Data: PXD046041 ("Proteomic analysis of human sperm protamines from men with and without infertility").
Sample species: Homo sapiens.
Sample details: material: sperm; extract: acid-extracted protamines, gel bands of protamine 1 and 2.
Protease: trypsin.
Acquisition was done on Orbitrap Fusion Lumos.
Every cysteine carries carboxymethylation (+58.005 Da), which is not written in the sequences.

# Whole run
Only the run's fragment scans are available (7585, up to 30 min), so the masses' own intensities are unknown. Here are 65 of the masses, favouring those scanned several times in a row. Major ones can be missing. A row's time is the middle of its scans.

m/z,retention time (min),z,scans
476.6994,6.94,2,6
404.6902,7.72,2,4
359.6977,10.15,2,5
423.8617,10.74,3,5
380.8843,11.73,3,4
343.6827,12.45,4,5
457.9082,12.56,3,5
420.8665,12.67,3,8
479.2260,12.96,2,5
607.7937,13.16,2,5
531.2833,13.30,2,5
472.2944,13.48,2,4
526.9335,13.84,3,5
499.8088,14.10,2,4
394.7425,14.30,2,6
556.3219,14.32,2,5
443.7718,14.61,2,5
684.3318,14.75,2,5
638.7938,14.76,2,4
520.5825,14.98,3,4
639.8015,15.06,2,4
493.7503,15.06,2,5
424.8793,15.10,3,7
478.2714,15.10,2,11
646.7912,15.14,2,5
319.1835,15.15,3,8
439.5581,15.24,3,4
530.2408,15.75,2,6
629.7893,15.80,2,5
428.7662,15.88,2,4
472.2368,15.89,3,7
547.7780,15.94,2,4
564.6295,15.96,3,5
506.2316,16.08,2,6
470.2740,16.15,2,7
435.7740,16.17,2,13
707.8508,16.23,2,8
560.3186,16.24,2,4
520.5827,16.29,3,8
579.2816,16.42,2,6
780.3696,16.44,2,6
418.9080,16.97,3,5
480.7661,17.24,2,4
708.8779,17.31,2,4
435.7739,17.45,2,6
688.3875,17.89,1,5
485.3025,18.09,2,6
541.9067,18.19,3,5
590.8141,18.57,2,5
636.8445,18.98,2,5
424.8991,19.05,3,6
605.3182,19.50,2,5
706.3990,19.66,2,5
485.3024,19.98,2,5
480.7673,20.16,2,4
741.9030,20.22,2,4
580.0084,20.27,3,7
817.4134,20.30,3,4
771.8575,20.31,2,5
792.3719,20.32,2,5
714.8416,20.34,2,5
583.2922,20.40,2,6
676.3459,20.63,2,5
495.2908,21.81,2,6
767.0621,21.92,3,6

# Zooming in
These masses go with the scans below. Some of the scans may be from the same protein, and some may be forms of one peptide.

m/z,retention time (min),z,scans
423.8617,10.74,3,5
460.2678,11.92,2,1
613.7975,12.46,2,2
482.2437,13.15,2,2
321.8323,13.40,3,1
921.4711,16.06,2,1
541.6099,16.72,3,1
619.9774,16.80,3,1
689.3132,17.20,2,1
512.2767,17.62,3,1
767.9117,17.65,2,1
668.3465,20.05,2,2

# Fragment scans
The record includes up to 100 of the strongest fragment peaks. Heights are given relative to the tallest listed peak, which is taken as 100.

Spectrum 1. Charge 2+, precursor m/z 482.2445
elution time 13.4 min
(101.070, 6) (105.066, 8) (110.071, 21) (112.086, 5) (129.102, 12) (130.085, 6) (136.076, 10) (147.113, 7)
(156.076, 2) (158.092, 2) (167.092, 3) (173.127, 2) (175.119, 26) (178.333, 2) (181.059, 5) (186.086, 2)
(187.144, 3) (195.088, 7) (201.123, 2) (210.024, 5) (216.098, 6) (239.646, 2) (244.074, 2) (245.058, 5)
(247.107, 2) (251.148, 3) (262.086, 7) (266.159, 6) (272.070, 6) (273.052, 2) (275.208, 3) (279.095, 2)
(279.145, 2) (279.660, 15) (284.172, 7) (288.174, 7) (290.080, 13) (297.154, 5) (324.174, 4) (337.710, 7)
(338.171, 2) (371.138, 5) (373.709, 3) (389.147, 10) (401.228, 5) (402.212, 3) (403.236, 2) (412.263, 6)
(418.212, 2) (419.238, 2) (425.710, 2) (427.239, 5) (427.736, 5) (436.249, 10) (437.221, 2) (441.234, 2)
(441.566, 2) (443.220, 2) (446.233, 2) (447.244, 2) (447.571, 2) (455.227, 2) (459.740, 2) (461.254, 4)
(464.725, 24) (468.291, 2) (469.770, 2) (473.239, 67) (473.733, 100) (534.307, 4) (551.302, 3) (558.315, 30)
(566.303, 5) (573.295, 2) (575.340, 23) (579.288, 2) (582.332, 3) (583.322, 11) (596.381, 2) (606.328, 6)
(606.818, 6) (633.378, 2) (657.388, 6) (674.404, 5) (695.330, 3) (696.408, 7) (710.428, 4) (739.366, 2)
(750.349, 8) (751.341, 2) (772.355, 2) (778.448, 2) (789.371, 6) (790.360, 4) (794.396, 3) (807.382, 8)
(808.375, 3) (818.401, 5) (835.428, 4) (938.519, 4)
Top hit: QCVPFRR
Match confidence: more likely than not
Assigned peaks: 101.070 (a1) | 112.086 (imm(R-NH3)) | 158.092 (y1-NH3) | 175.119 (y1) | 262.086 (a2) | 272.070 (b2-H2O) | 273.052 (b2-NH3) | 279.660 (y4-NH3^2) | 288.174 (y4^2) | 290.080 (b2) | 337.710 (y5^2) | 371.138 (b3-H2O) | 389.147 (b3) | 401.228 (PFR internal) | 418.212 (y6^2) | 473.239 (p-H2O^2) | 473.733 (p-NH3^2) | 558.315 (y4-NH3) | 575.340 (y4) | 657.388 (y5-NH3) | 674.404 (y5) | 789.371 (b6) | 818.401 (y6-NH3) | 835.428 (y6)

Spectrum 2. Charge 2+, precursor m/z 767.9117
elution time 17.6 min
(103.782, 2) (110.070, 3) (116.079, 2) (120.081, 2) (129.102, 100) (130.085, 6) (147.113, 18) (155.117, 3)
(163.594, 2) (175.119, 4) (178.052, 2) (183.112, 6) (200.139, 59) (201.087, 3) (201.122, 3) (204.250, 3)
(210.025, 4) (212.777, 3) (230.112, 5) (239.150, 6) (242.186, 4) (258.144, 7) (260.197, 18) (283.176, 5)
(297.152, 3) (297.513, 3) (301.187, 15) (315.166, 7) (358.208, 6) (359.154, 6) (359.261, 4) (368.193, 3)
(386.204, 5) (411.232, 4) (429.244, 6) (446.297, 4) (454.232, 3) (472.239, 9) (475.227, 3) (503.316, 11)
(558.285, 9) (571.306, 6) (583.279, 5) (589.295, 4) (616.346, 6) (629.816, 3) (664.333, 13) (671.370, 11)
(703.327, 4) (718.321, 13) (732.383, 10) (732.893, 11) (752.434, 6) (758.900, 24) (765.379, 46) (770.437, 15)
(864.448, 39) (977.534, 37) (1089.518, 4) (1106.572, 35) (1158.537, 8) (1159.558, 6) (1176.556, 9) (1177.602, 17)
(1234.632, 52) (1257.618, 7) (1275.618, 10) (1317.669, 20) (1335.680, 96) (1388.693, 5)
Top hit: AKTGAELVTCGSVLK
Match confidence: almost certain
Assigned peaks: 129.102 (y1-H2O) | 130.085 (y1-NH3) | 147.113 (y1) | 183.112 (b2-NH3) | 200.139 (b2) | 201.087 (AE internal) | 201.122 (VT internal) | 230.112 (TGA internal) | 242.186 (y2-H2O) | 260.197 (y2) | 283.176 (b3-H2O) | 301.187 (b3) | 358.208 (b4) | 359.154 (TGAE internal) | 359.261 (y3) | 411.232 (b5-H2O) | 429.244 (b5) | 446.297 (y4) | 503.316 (y5) | 558.285 (b6) | 664.333 (y6) | 671.370 (b7) | 732.383 (y14^2) | 752.434 (b8-H2O) | 758.900 (p-H2O^2) | 765.379 (y7) | 770.437 (b8) | 864.448 (y8) | 977.534 (y9) | 1089.518 (b11) | 1106.572 (y10) | 1158.537 (b12-H2O) | 1176.556 (b12) | 1177.602 (y11) | 1234.632 (y12) | 1257.618 (b13-H2O) | 1275.618 (b13) | 1317.669 (y13-H2O) | 1335.680 (y13) | 1388.693 (b14)

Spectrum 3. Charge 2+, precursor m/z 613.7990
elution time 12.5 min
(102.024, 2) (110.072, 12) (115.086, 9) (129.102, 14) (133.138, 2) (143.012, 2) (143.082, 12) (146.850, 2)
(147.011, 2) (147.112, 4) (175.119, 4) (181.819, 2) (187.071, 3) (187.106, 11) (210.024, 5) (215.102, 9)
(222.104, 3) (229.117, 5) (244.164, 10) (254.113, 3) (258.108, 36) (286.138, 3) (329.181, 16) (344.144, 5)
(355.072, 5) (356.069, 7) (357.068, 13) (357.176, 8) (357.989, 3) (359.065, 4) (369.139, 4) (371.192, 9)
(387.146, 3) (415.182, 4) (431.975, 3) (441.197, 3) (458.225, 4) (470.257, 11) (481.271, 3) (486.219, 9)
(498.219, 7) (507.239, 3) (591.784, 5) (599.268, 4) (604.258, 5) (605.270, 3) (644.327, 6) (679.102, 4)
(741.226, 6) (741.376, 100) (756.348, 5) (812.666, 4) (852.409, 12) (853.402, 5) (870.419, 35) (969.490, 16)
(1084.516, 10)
Top hit: AADVEPSSPEPK
Match confidence: almost certain
Assigned peaks: 115.086 (a2) | 129.102 (y1-H2O) | 143.082 (b2) | 147.112 (y1) | 187.071 (AD internal) | 187.106 (DV-CO internal) | 215.102 (DV internal) | 229.117 (VE internal) | 244.164 (y2) | 258.108 (b3) | 286.138 (ADV internal) | 329.181 (a4) | 344.144 (DVE internal) | 357.176 (b4) | 371.192 (y7^2) | 415.182 (ADVE internal) | 441.197 (DVEP internal) | 458.225 (a5) | 470.257 (y4) | 486.219 (b5) | 498.219 (PSSPE internal) | 644.327 (y6) | 741.376 (y7) | 852.409 (y8-H2O) | 853.402 (y8-NH3) | 870.419 (y8) | 969.490 (y9) | 1084.516 (y10)

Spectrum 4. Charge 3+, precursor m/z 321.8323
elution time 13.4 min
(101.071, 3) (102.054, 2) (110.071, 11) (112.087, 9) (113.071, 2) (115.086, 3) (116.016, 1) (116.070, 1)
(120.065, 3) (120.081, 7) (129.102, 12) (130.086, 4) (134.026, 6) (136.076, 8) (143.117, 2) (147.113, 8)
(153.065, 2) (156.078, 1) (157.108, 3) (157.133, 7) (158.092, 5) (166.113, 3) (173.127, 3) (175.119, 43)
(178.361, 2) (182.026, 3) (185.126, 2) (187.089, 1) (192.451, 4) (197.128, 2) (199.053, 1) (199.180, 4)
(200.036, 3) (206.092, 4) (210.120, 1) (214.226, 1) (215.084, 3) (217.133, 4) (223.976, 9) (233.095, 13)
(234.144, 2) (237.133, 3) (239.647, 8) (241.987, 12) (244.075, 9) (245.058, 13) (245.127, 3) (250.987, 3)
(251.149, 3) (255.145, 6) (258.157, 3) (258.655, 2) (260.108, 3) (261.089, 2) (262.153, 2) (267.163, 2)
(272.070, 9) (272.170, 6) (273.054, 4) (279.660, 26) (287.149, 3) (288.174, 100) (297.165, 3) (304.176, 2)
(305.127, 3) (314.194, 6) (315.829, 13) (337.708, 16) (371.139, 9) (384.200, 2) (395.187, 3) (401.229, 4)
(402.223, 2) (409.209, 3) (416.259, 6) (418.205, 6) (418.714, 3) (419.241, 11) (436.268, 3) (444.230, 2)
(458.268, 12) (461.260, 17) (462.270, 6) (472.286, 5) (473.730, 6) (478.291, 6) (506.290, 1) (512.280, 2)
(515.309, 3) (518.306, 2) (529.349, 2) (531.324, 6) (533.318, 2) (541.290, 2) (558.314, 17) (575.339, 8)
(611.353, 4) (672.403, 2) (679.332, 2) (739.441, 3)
Top hit: QCVPFRR
Match confidence: almost certain
Assigned peaks: 101.071 (a1) | 112.087 (imm(R-NH3)) | 120.081 (imm(F)) | 157.108 (y1-H2O) | 158.092 (y1-NH3) | 166.113 (y2^2) | 175.119 (y1) | 192.451 (y4^3) | 197.128 (VP internal) | 217.133 (PF-CO internal) | 233.095 (CV-CO internal) | 239.647 (y3^2) | 245.127 (PF internal) | 261.089 (CV internal) | 272.070 (b2-H2O) | 273.054 (b2-NH3) | 279.660 (y4-NH3^2) | 288.174 (y4^2) | 304.176 (FR internal) | 314.194 (y2-NH3) | 315.829 (p-H2O^3) | 337.708 (y5^2) | 371.139 (b3-H2O) | 395.187 (b6^2) | 401.229 (PFR internal) | 461.260 (y3-NH3) | 478.291 (y3) | 558.314 (y4-NH3) | 575.339 (y4)

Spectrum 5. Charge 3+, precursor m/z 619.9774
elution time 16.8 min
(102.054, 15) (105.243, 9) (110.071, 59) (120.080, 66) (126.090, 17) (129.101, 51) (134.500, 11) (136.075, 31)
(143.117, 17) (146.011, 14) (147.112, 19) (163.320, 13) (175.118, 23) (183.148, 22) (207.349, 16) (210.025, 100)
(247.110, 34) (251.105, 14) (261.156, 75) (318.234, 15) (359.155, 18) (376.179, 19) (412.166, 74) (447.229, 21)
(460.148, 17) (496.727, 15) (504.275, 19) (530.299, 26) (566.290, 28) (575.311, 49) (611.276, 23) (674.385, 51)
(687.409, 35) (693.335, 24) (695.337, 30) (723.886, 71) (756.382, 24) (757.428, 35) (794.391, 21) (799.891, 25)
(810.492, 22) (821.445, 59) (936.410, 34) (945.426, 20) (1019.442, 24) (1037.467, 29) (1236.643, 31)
Top hit: CLHPLANETFVAKDNK
Match confidence: almost certain
Assigned peaks: 102.054 (imm(E)) | 110.071 (imm(H)) | 120.080 (imm(F)) | 129.101 (y1-H2O) | 147.112 (y1) | 247.110 (a2) | 261.156 (y2) | 359.155 (y3-NH3) | 376.179 (y3) | 412.166 (b3) | 504.275 (y4) | 575.311 (y5) | 674.385 (y6) | 693.335 (b6) | 723.886 (y13^2) | 821.445 (y7) | 936.410 (b8) | 1019.442 (b9-H2O) | 1037.467 (b9) | 1236.643 (y11)

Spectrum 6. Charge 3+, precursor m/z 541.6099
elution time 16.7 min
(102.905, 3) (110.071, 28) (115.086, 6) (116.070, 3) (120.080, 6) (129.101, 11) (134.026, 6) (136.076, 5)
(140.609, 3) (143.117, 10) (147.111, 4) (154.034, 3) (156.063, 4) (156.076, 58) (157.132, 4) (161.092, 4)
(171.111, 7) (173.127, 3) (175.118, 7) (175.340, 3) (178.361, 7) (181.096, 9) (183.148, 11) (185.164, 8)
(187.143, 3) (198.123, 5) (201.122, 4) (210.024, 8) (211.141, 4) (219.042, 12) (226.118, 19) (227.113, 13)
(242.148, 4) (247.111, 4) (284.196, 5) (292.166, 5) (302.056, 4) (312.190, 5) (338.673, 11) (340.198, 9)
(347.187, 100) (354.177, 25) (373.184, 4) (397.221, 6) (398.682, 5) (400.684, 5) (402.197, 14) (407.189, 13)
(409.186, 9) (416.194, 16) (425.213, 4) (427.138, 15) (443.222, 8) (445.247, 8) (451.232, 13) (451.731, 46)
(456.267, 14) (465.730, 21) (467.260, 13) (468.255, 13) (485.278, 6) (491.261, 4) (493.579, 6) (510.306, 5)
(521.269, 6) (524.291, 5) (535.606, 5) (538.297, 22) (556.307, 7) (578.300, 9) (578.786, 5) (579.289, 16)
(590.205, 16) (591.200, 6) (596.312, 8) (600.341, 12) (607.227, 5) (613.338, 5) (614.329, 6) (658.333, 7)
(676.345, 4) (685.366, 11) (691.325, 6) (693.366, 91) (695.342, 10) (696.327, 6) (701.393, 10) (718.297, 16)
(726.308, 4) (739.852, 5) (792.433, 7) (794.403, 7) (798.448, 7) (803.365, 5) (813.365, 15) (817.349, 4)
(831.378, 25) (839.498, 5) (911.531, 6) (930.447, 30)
Top hit: CGAHYKLVPQQLAH
Match confidence: almost certain
Assigned peaks: 110.071 (imm(H)) | 134.026 (a1) | 136.076 (imm(Y)) | 156.076 (y1) | 219.042 (b2) | 226.118 (y4-NH3^2) | 227.113 (y2) | 242.148 (QL internal) | 292.166 (YK internal) | 338.673 (y6-NH3^2) | 340.198 (y3) | 347.187 (y6^2) | 354.177 (PQQ internal) | 407.189 (b7-H2O^2) | 416.194 (b7^2) | 427.138 (b4) | 445.247 (y11^3) | 451.232 (y4-NH3) | 465.730 (b8^2) | 467.260 (PQQL internal) | 468.255 (y4) | 535.606 (p-H2O^3) | 538.297 (PQQLA internal) | 579.289 (y5-NH3) | 590.205 (b5) | 596.312 (y5) | 676.345 (y6-NH3) | 693.366 (y6) | 718.297 (b6) | 792.433 (y7) | 813.365 (b7-H2O) | 831.378 (b7) | 930.447 (b8)

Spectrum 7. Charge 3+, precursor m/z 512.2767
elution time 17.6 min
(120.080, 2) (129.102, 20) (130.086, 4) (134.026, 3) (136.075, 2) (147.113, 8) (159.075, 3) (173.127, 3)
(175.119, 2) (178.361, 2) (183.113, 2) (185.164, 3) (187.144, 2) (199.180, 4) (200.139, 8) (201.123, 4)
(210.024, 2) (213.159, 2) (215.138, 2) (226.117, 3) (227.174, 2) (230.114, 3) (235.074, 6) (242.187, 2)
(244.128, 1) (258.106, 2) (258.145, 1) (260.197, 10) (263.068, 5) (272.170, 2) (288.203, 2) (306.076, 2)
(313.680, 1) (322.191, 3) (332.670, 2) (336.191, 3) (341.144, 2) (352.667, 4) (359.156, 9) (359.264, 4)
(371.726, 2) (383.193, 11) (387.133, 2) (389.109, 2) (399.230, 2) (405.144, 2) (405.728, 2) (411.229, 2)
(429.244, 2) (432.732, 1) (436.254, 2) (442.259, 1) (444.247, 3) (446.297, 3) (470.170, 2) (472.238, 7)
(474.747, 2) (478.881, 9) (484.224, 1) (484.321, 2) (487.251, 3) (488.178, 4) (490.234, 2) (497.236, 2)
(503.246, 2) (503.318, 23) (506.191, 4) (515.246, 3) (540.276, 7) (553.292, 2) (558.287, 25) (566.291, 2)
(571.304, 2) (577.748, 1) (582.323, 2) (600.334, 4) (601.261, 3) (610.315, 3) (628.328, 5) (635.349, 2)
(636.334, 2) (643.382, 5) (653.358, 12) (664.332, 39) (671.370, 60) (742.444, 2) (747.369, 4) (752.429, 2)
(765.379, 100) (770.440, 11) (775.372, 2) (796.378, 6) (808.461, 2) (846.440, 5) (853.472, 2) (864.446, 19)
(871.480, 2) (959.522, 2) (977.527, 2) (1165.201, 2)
The same neutral mass as scan 2, at another charge and at about the same time. Shared peaks include scan 2's y2, y3, y4, y5, y6, y7, y8 and y9.
Top hit: AKTGAELVTCGSVLK
Match confidence: almost certain
Assigned peaks: 129.102 (y1-H2O) | 130.086 (y1-NH3) | 147.113 (y1) | 159.075 (TG internal) | 173.127 (VT-CO internal) | 183.113 (b2-NH3) | 185.164 (LV-CO internal) | 200.139 (b2) | 201.123 (VT internal) | 213.159 (LV internal) | 215.138 (y4-NH3^2) | 226.117 (GSV-H2O internal) | 230.114 (TGA internal) | 235.074 (TC-CO internal) | 242.187 (y2-H2O) | 244.128 (GSV internal) | 258.106 (GAE internal) | 260.197 (y2) | 263.068 (TC internal) | 306.076 (CGS internal) | 332.670 (y6^2) | 336.191 (b7^2) | 359.156 (TGAE internal) | 359.264 (y3) | 383.193 (y7^2) | 405.144 (CGSV internal) | 411.229 (b5-H2O) | 429.244 (b5) | 432.732 (y8^2) | 446.297 (y4) | 503.318 (y5) | 540.276 (b6-H2O) | 558.287 (b6) | 653.358 (b7-H2O) | 664.332 (y6) | 671.370 (b7) | 742.444 (a8) | 747.369 (y7-H2O) | 752.429 (b8-H2O) | 765.379 (y7) | 770.440 (b8) | 846.440 (y8-H2O) | 853.472 (b9-H2O) | 864.446 (y8) | 871.480 (b9) | 959.522 (y9-H2O) | 977.527 (y9)

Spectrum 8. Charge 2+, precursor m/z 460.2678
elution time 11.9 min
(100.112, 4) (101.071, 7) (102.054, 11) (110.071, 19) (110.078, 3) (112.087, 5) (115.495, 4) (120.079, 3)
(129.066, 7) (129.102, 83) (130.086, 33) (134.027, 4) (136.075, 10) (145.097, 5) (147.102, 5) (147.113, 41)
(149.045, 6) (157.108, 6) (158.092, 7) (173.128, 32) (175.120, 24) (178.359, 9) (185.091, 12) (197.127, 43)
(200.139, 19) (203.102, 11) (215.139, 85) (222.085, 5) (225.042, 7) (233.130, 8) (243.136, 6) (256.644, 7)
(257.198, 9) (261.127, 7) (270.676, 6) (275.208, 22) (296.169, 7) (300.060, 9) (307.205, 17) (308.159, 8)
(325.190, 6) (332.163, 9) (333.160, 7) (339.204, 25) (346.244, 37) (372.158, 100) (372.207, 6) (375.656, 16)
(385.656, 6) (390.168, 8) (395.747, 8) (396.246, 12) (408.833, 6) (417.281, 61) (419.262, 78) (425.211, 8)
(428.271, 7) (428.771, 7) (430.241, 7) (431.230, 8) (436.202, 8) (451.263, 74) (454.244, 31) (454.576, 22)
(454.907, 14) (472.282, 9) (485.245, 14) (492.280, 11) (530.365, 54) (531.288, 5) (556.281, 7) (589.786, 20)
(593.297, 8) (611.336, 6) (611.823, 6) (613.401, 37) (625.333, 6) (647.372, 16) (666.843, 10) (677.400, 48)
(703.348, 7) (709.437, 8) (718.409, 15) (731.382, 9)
Top hit: EIM[Oxidation]LAAKK
Match confidence: almost certain
Assigned peaks: 102.054 (a1) | 129.102 (y1-H2O) | 130.086 (y1-NH3) | 147.113 (y1) | 200.139 (AK internal) | 215.139 (a2) | 233.130 (IM[Oxidation]-CO internal) | 243.136 (b2) | 257.198 (y2-H2O) | 261.127 (IM[Oxidation] internal) | 275.208 (y2) | 307.205 (y6-CH4SO^2) | 332.163 (M[Oxidation]LA internal) | 339.204 (y6^2) | 346.244 (y3) | 372.158 (b3-H2O) | 390.168 (b3) | 395.747 (y7^2) | 417.281 (y4) | 428.271 (p-CH4SO^2) | 428.771 (p-CH4SO^2 13C) | 451.263 (p-H2O^2) | 485.245 (b4-H2O) | 530.365 (y5) | 556.281 (b5-H2O) | 613.401 (y6-CH4SO) | 677.400 (y6)

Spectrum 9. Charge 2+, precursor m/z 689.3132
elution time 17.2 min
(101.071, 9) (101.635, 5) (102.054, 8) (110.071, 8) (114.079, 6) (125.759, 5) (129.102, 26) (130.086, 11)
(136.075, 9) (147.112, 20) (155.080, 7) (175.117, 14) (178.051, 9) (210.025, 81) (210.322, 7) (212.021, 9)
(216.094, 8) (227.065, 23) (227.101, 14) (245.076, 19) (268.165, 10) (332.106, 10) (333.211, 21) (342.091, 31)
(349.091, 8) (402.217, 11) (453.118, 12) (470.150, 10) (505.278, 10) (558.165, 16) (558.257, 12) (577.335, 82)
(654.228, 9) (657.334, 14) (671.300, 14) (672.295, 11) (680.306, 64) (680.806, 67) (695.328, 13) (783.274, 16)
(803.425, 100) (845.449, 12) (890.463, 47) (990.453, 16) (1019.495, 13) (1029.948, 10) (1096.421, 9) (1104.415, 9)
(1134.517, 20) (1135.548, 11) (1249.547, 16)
Top hit: QDDESPEPFSVK
Match confidence: almost certain
Assigned peaks: 101.071 (a1) | 102.054 (imm(E)) | 129.102 (y1-H2O) | 130.086 (y1-NH3) | 147.112 (y1) | 216.094 (a2) | 227.065 (b2-NH3) | 227.101 (PE internal) | 245.076 (DE internal) | 332.106 (DES internal) | 333.211 (y3) | 342.091 (b3-NH3) | 402.217 (y7^2) | 470.150 (b4-H2O) | 558.165 (b5-NH3) | 558.257 (PEPFS internal) | 577.335 (y5) | 654.228 (b6-H2O) | 680.306 (p-H2O^2) | 680.806 (p-NH3^2) | 783.274 (b7-H2O) | 803.425 (y7) | 890.463 (y8) | 1019.495 (y9) | 1134.517 (y10) | 1249.547 (y11)

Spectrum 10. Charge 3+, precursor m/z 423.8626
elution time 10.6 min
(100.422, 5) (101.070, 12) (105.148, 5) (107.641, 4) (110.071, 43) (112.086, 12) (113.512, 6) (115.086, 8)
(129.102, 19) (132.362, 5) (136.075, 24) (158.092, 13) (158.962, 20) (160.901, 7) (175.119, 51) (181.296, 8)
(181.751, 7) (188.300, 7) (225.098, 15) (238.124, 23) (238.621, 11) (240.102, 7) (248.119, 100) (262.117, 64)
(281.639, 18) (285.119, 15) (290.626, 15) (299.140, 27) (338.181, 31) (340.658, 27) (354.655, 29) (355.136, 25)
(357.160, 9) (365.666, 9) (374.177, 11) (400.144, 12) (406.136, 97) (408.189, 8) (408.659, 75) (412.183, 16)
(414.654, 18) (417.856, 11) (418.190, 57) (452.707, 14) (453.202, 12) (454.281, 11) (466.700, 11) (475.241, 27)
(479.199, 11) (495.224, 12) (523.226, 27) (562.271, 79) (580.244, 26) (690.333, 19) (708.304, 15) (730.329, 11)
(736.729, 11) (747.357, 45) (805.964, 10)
Top hit: LACSFQHSYR
Match confidence: highly likely
Assigned peaks: 101.070 (imm(Q)) | 110.071 (imm(H)) | 112.086 (imm(R-NH3)) | 136.075 (imm(Y)) | 158.092 (y1-NH3) | 175.119 (y1) | 281.639 (y4^2) | 338.181 (y2) | 408.189 (y3-NH3) | 417.856 (p-H2O^3) | 418.190 (p-NH3^3) | 466.700 (b8^2) | 562.271 (y4) | 580.244 (b5) | 690.333 (y5) | 708.304 (b6)

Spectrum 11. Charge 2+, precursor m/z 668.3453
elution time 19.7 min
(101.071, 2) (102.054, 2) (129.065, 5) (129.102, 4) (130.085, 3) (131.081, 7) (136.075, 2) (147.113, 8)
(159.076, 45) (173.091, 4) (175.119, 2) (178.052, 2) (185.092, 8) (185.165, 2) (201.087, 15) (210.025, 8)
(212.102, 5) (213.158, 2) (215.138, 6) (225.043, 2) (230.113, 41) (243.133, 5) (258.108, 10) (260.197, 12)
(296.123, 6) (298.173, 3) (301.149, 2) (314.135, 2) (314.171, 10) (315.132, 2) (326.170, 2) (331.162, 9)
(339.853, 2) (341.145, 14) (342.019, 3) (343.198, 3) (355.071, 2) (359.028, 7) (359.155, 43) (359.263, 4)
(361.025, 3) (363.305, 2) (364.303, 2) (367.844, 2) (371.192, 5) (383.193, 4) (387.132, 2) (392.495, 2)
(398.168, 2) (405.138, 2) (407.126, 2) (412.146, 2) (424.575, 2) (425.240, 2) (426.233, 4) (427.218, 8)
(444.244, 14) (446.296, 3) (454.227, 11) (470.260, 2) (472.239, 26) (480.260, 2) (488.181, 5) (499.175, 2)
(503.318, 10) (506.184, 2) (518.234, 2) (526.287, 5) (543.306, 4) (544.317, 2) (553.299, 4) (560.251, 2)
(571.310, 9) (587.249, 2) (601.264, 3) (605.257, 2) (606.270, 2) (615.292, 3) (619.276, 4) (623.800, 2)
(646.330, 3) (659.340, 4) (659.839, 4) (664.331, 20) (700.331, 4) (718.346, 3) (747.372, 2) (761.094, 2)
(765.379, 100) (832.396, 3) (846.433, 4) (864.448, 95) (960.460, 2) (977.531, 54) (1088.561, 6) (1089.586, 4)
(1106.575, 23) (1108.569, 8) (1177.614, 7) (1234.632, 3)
Relative to scan 7, this peptide measures about 199.13 Da lighter. Recurring here: that scan's y3, y4, y5, y6, y7, y7^2, y8 and y9. Moved by the same mass: that scan's b5 to 230.113 (b3 here), b6 to 359.155 (b4 here), b7 to 472.239 (b5 here), b8 to 571.310 (b6 here).
Top hit: TGAELVTCGSVLK
Match confidence: almost certain
Assigned peaks: 101.071 (GA-CO internal) | 102.054 (imm(E)) | 129.065 (GA internal) | 129.102 (y1-H2O) | 130.085 (y1-NH3) | 131.081 (a2) | 147.113 (y1) | 159.076 (b2) | 173.091 (AE-CO internal) | 185.165 (LV-CO internal) | 201.087 (AE internal) | 212.102 (b3-H2O) | 213.158 (LV internal) | 215.138 (EL-CO internal) | 230.113 (b3) | 243.133 (EL internal) | 258.108 (GAE internal) | 260.197 (y2) | 314.171 (AEL internal) | 331.162 (a4) | 341.145 (b4-H2O) | 359.155 (b4) | 359.263 (y3) | 371.192 (GAEL internal) | 383.193 (y7^2) | 444.244 (a5) | 446.296 (y4) | 454.227 (b5-H2O) | 472.239 (b5) | 480.260 (y9-H2O^2) | 503.318 (y5) | 553.299 (b6-H2O) | 571.310 (b6) | 659.340 (p-H2O^2) | 659.839 (p-H2O^2 13C) | 664.331 (y6) | 747.372 (y7-H2O) | 765.379 (y7) | 846.433 (y8-H2O) | 864.448 (y8) | 977.531 (y9) | 1088.561 (y10-H2O) | 1106.575 (y10) | 1177.614 (y11) | 1234.632 (y12)

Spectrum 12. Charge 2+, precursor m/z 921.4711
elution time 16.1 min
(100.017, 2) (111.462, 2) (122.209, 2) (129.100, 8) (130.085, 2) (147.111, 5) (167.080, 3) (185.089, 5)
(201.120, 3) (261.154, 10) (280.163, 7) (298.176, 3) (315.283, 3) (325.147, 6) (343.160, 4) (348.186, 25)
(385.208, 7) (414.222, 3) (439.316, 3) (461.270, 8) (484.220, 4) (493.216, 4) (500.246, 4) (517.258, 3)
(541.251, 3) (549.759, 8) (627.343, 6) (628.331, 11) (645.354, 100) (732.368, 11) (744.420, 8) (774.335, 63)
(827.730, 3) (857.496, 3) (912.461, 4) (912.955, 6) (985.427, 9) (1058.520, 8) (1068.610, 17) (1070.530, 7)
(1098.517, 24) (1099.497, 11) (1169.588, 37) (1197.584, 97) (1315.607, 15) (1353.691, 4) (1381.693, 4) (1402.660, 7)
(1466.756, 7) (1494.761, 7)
Top hit: GASGTREDPNLVPSISNK
Match confidence: highly likely
Assigned peaks: 129.100 (y1-H2O) | 130.085 (y1-NH3) | 147.111 (y1) | 167.080 (PS-H2O internal) | 185.089 (PS internal) | 261.154 (y2) | 280.163 (PSI-H2O internal) | 298.176 (PSI internal) | 348.186 (y3) | 385.208 (PSIS internal) | 461.270 (y4) | 484.220 (b10-H2O^2) | 493.216 (b10^2) | 541.251 (b11-NH3^2) | 549.759 (b11^2) | 627.343 (y6-H2O) | 628.331 (y6-NH3) | 645.354 (y6) | 744.420 (y7) | 774.335 (b8) | 857.496 (y8) | 912.461 (p-H2O^2) | 912.955 (p-NH3^2) | 985.427 (b10) | 1068.610 (y10) | 1098.517 (b11) | 1169.588 (a12) | 1197.584 (b12) | 1466.756 (a15) | 1494.761 (b15)

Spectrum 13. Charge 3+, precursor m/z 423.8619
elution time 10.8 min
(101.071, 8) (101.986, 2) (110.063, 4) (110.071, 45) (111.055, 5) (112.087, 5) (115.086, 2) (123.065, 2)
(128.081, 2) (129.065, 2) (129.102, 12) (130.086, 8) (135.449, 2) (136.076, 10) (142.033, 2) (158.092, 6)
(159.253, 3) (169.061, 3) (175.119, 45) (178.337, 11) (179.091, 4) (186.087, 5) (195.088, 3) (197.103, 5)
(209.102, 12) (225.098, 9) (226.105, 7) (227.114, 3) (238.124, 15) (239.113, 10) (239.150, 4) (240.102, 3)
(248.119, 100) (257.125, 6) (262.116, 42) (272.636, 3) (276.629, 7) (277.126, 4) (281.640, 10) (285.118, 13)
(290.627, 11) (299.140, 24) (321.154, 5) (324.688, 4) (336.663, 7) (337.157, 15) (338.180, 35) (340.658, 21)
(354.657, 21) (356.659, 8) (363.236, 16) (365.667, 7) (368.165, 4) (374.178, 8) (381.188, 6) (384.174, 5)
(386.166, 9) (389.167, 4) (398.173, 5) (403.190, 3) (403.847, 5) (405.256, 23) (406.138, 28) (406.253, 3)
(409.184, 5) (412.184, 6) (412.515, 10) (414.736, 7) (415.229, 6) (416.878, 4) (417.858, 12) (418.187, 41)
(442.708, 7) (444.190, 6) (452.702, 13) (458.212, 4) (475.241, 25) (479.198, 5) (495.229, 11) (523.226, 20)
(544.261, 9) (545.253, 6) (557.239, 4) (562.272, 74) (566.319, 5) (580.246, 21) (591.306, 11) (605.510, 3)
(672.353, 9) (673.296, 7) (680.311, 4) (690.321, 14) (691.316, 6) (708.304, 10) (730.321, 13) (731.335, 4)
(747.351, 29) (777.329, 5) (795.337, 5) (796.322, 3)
The same precursor as scan 10 and at about the same time. Shared peaks include scan 10's b5, b6, y1, y2, y4, y4^2 and y5.
Top hit: LACSFQHSYR
Match confidence: about even
Lower-ranked matches: LACSFQSHYR - less likely
Assigned peaks under the best match: 101.071 (imm(Q)) | 110.071 (imm(H)) | 112.087 (imm(R-NH3)) | 136.076 (imm(Y)) | 158.092 (y1-NH3) | 175.119 (y1) | 272.636 (y4-H2O^2) | 281.640 (y4^2) | 321.154 (y2-NH3) | 336.663 (y5-H2O^2) | 337.157 (y5-NH3^2) | 338.180 (y2) | 386.166 (y9^3) | 417.858 (p-H2O^3) | 418.187 (p-NH3^3) | 544.261 (y4-H2O) | 545.253 (y4-NH3) | 562.272 (y4) | 580.246 (b5) | 673.296 (y5-NH3) | 680.311 (a6) | 690.321 (y5) | 708.304 (b6)

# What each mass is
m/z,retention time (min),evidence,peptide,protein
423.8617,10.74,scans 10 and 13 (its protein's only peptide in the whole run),LACSFQHSYR,ABAT (rests on one peptide)
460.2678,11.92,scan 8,EIM[Oxidation]LAAKK,COX5B
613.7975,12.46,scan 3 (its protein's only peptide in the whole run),AADVEPSSPEPK,NPIPB11 (or a close relative) (rests on one peptide)
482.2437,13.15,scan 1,QCVPFRR (uncertain),"RPL17, if the peptide is right"
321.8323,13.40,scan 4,QCVPFRR,RPL17
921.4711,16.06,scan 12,GASGTREDPNLVPSISNK,COX5B
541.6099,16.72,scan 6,CGAHYKLVPQQLAH,COX5B
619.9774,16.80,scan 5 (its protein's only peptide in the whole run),CLHPLANETFVAKDNK,FHL1 (rests on one peptide)
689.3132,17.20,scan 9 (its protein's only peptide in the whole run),QDDESPEPFSVK,DNAH7 (rests on one peptide)
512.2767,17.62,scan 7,AKTGAELVTCGSVLK,SDF2L1
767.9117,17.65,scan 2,AKTGAELVTCGSVLK,SDF2L1
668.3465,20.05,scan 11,TGAELVTCGSVLK,SDF2L1

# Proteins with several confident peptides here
- Scans 2, 7 and 11: 2 peptides of Stromal cell-derived factor 2-like protein 1 (SDF2L1, Q9HCN8). These scans cover residues 29-43 of its 221 residues.
- Scans 6, 8 and 12: 3 peptides of Cytochrome c oxidase subunit 5B, mitochondrial (COX5B, P10606). These scans cover residues 50-57, 69-86 and 116-129 of its 129 residues.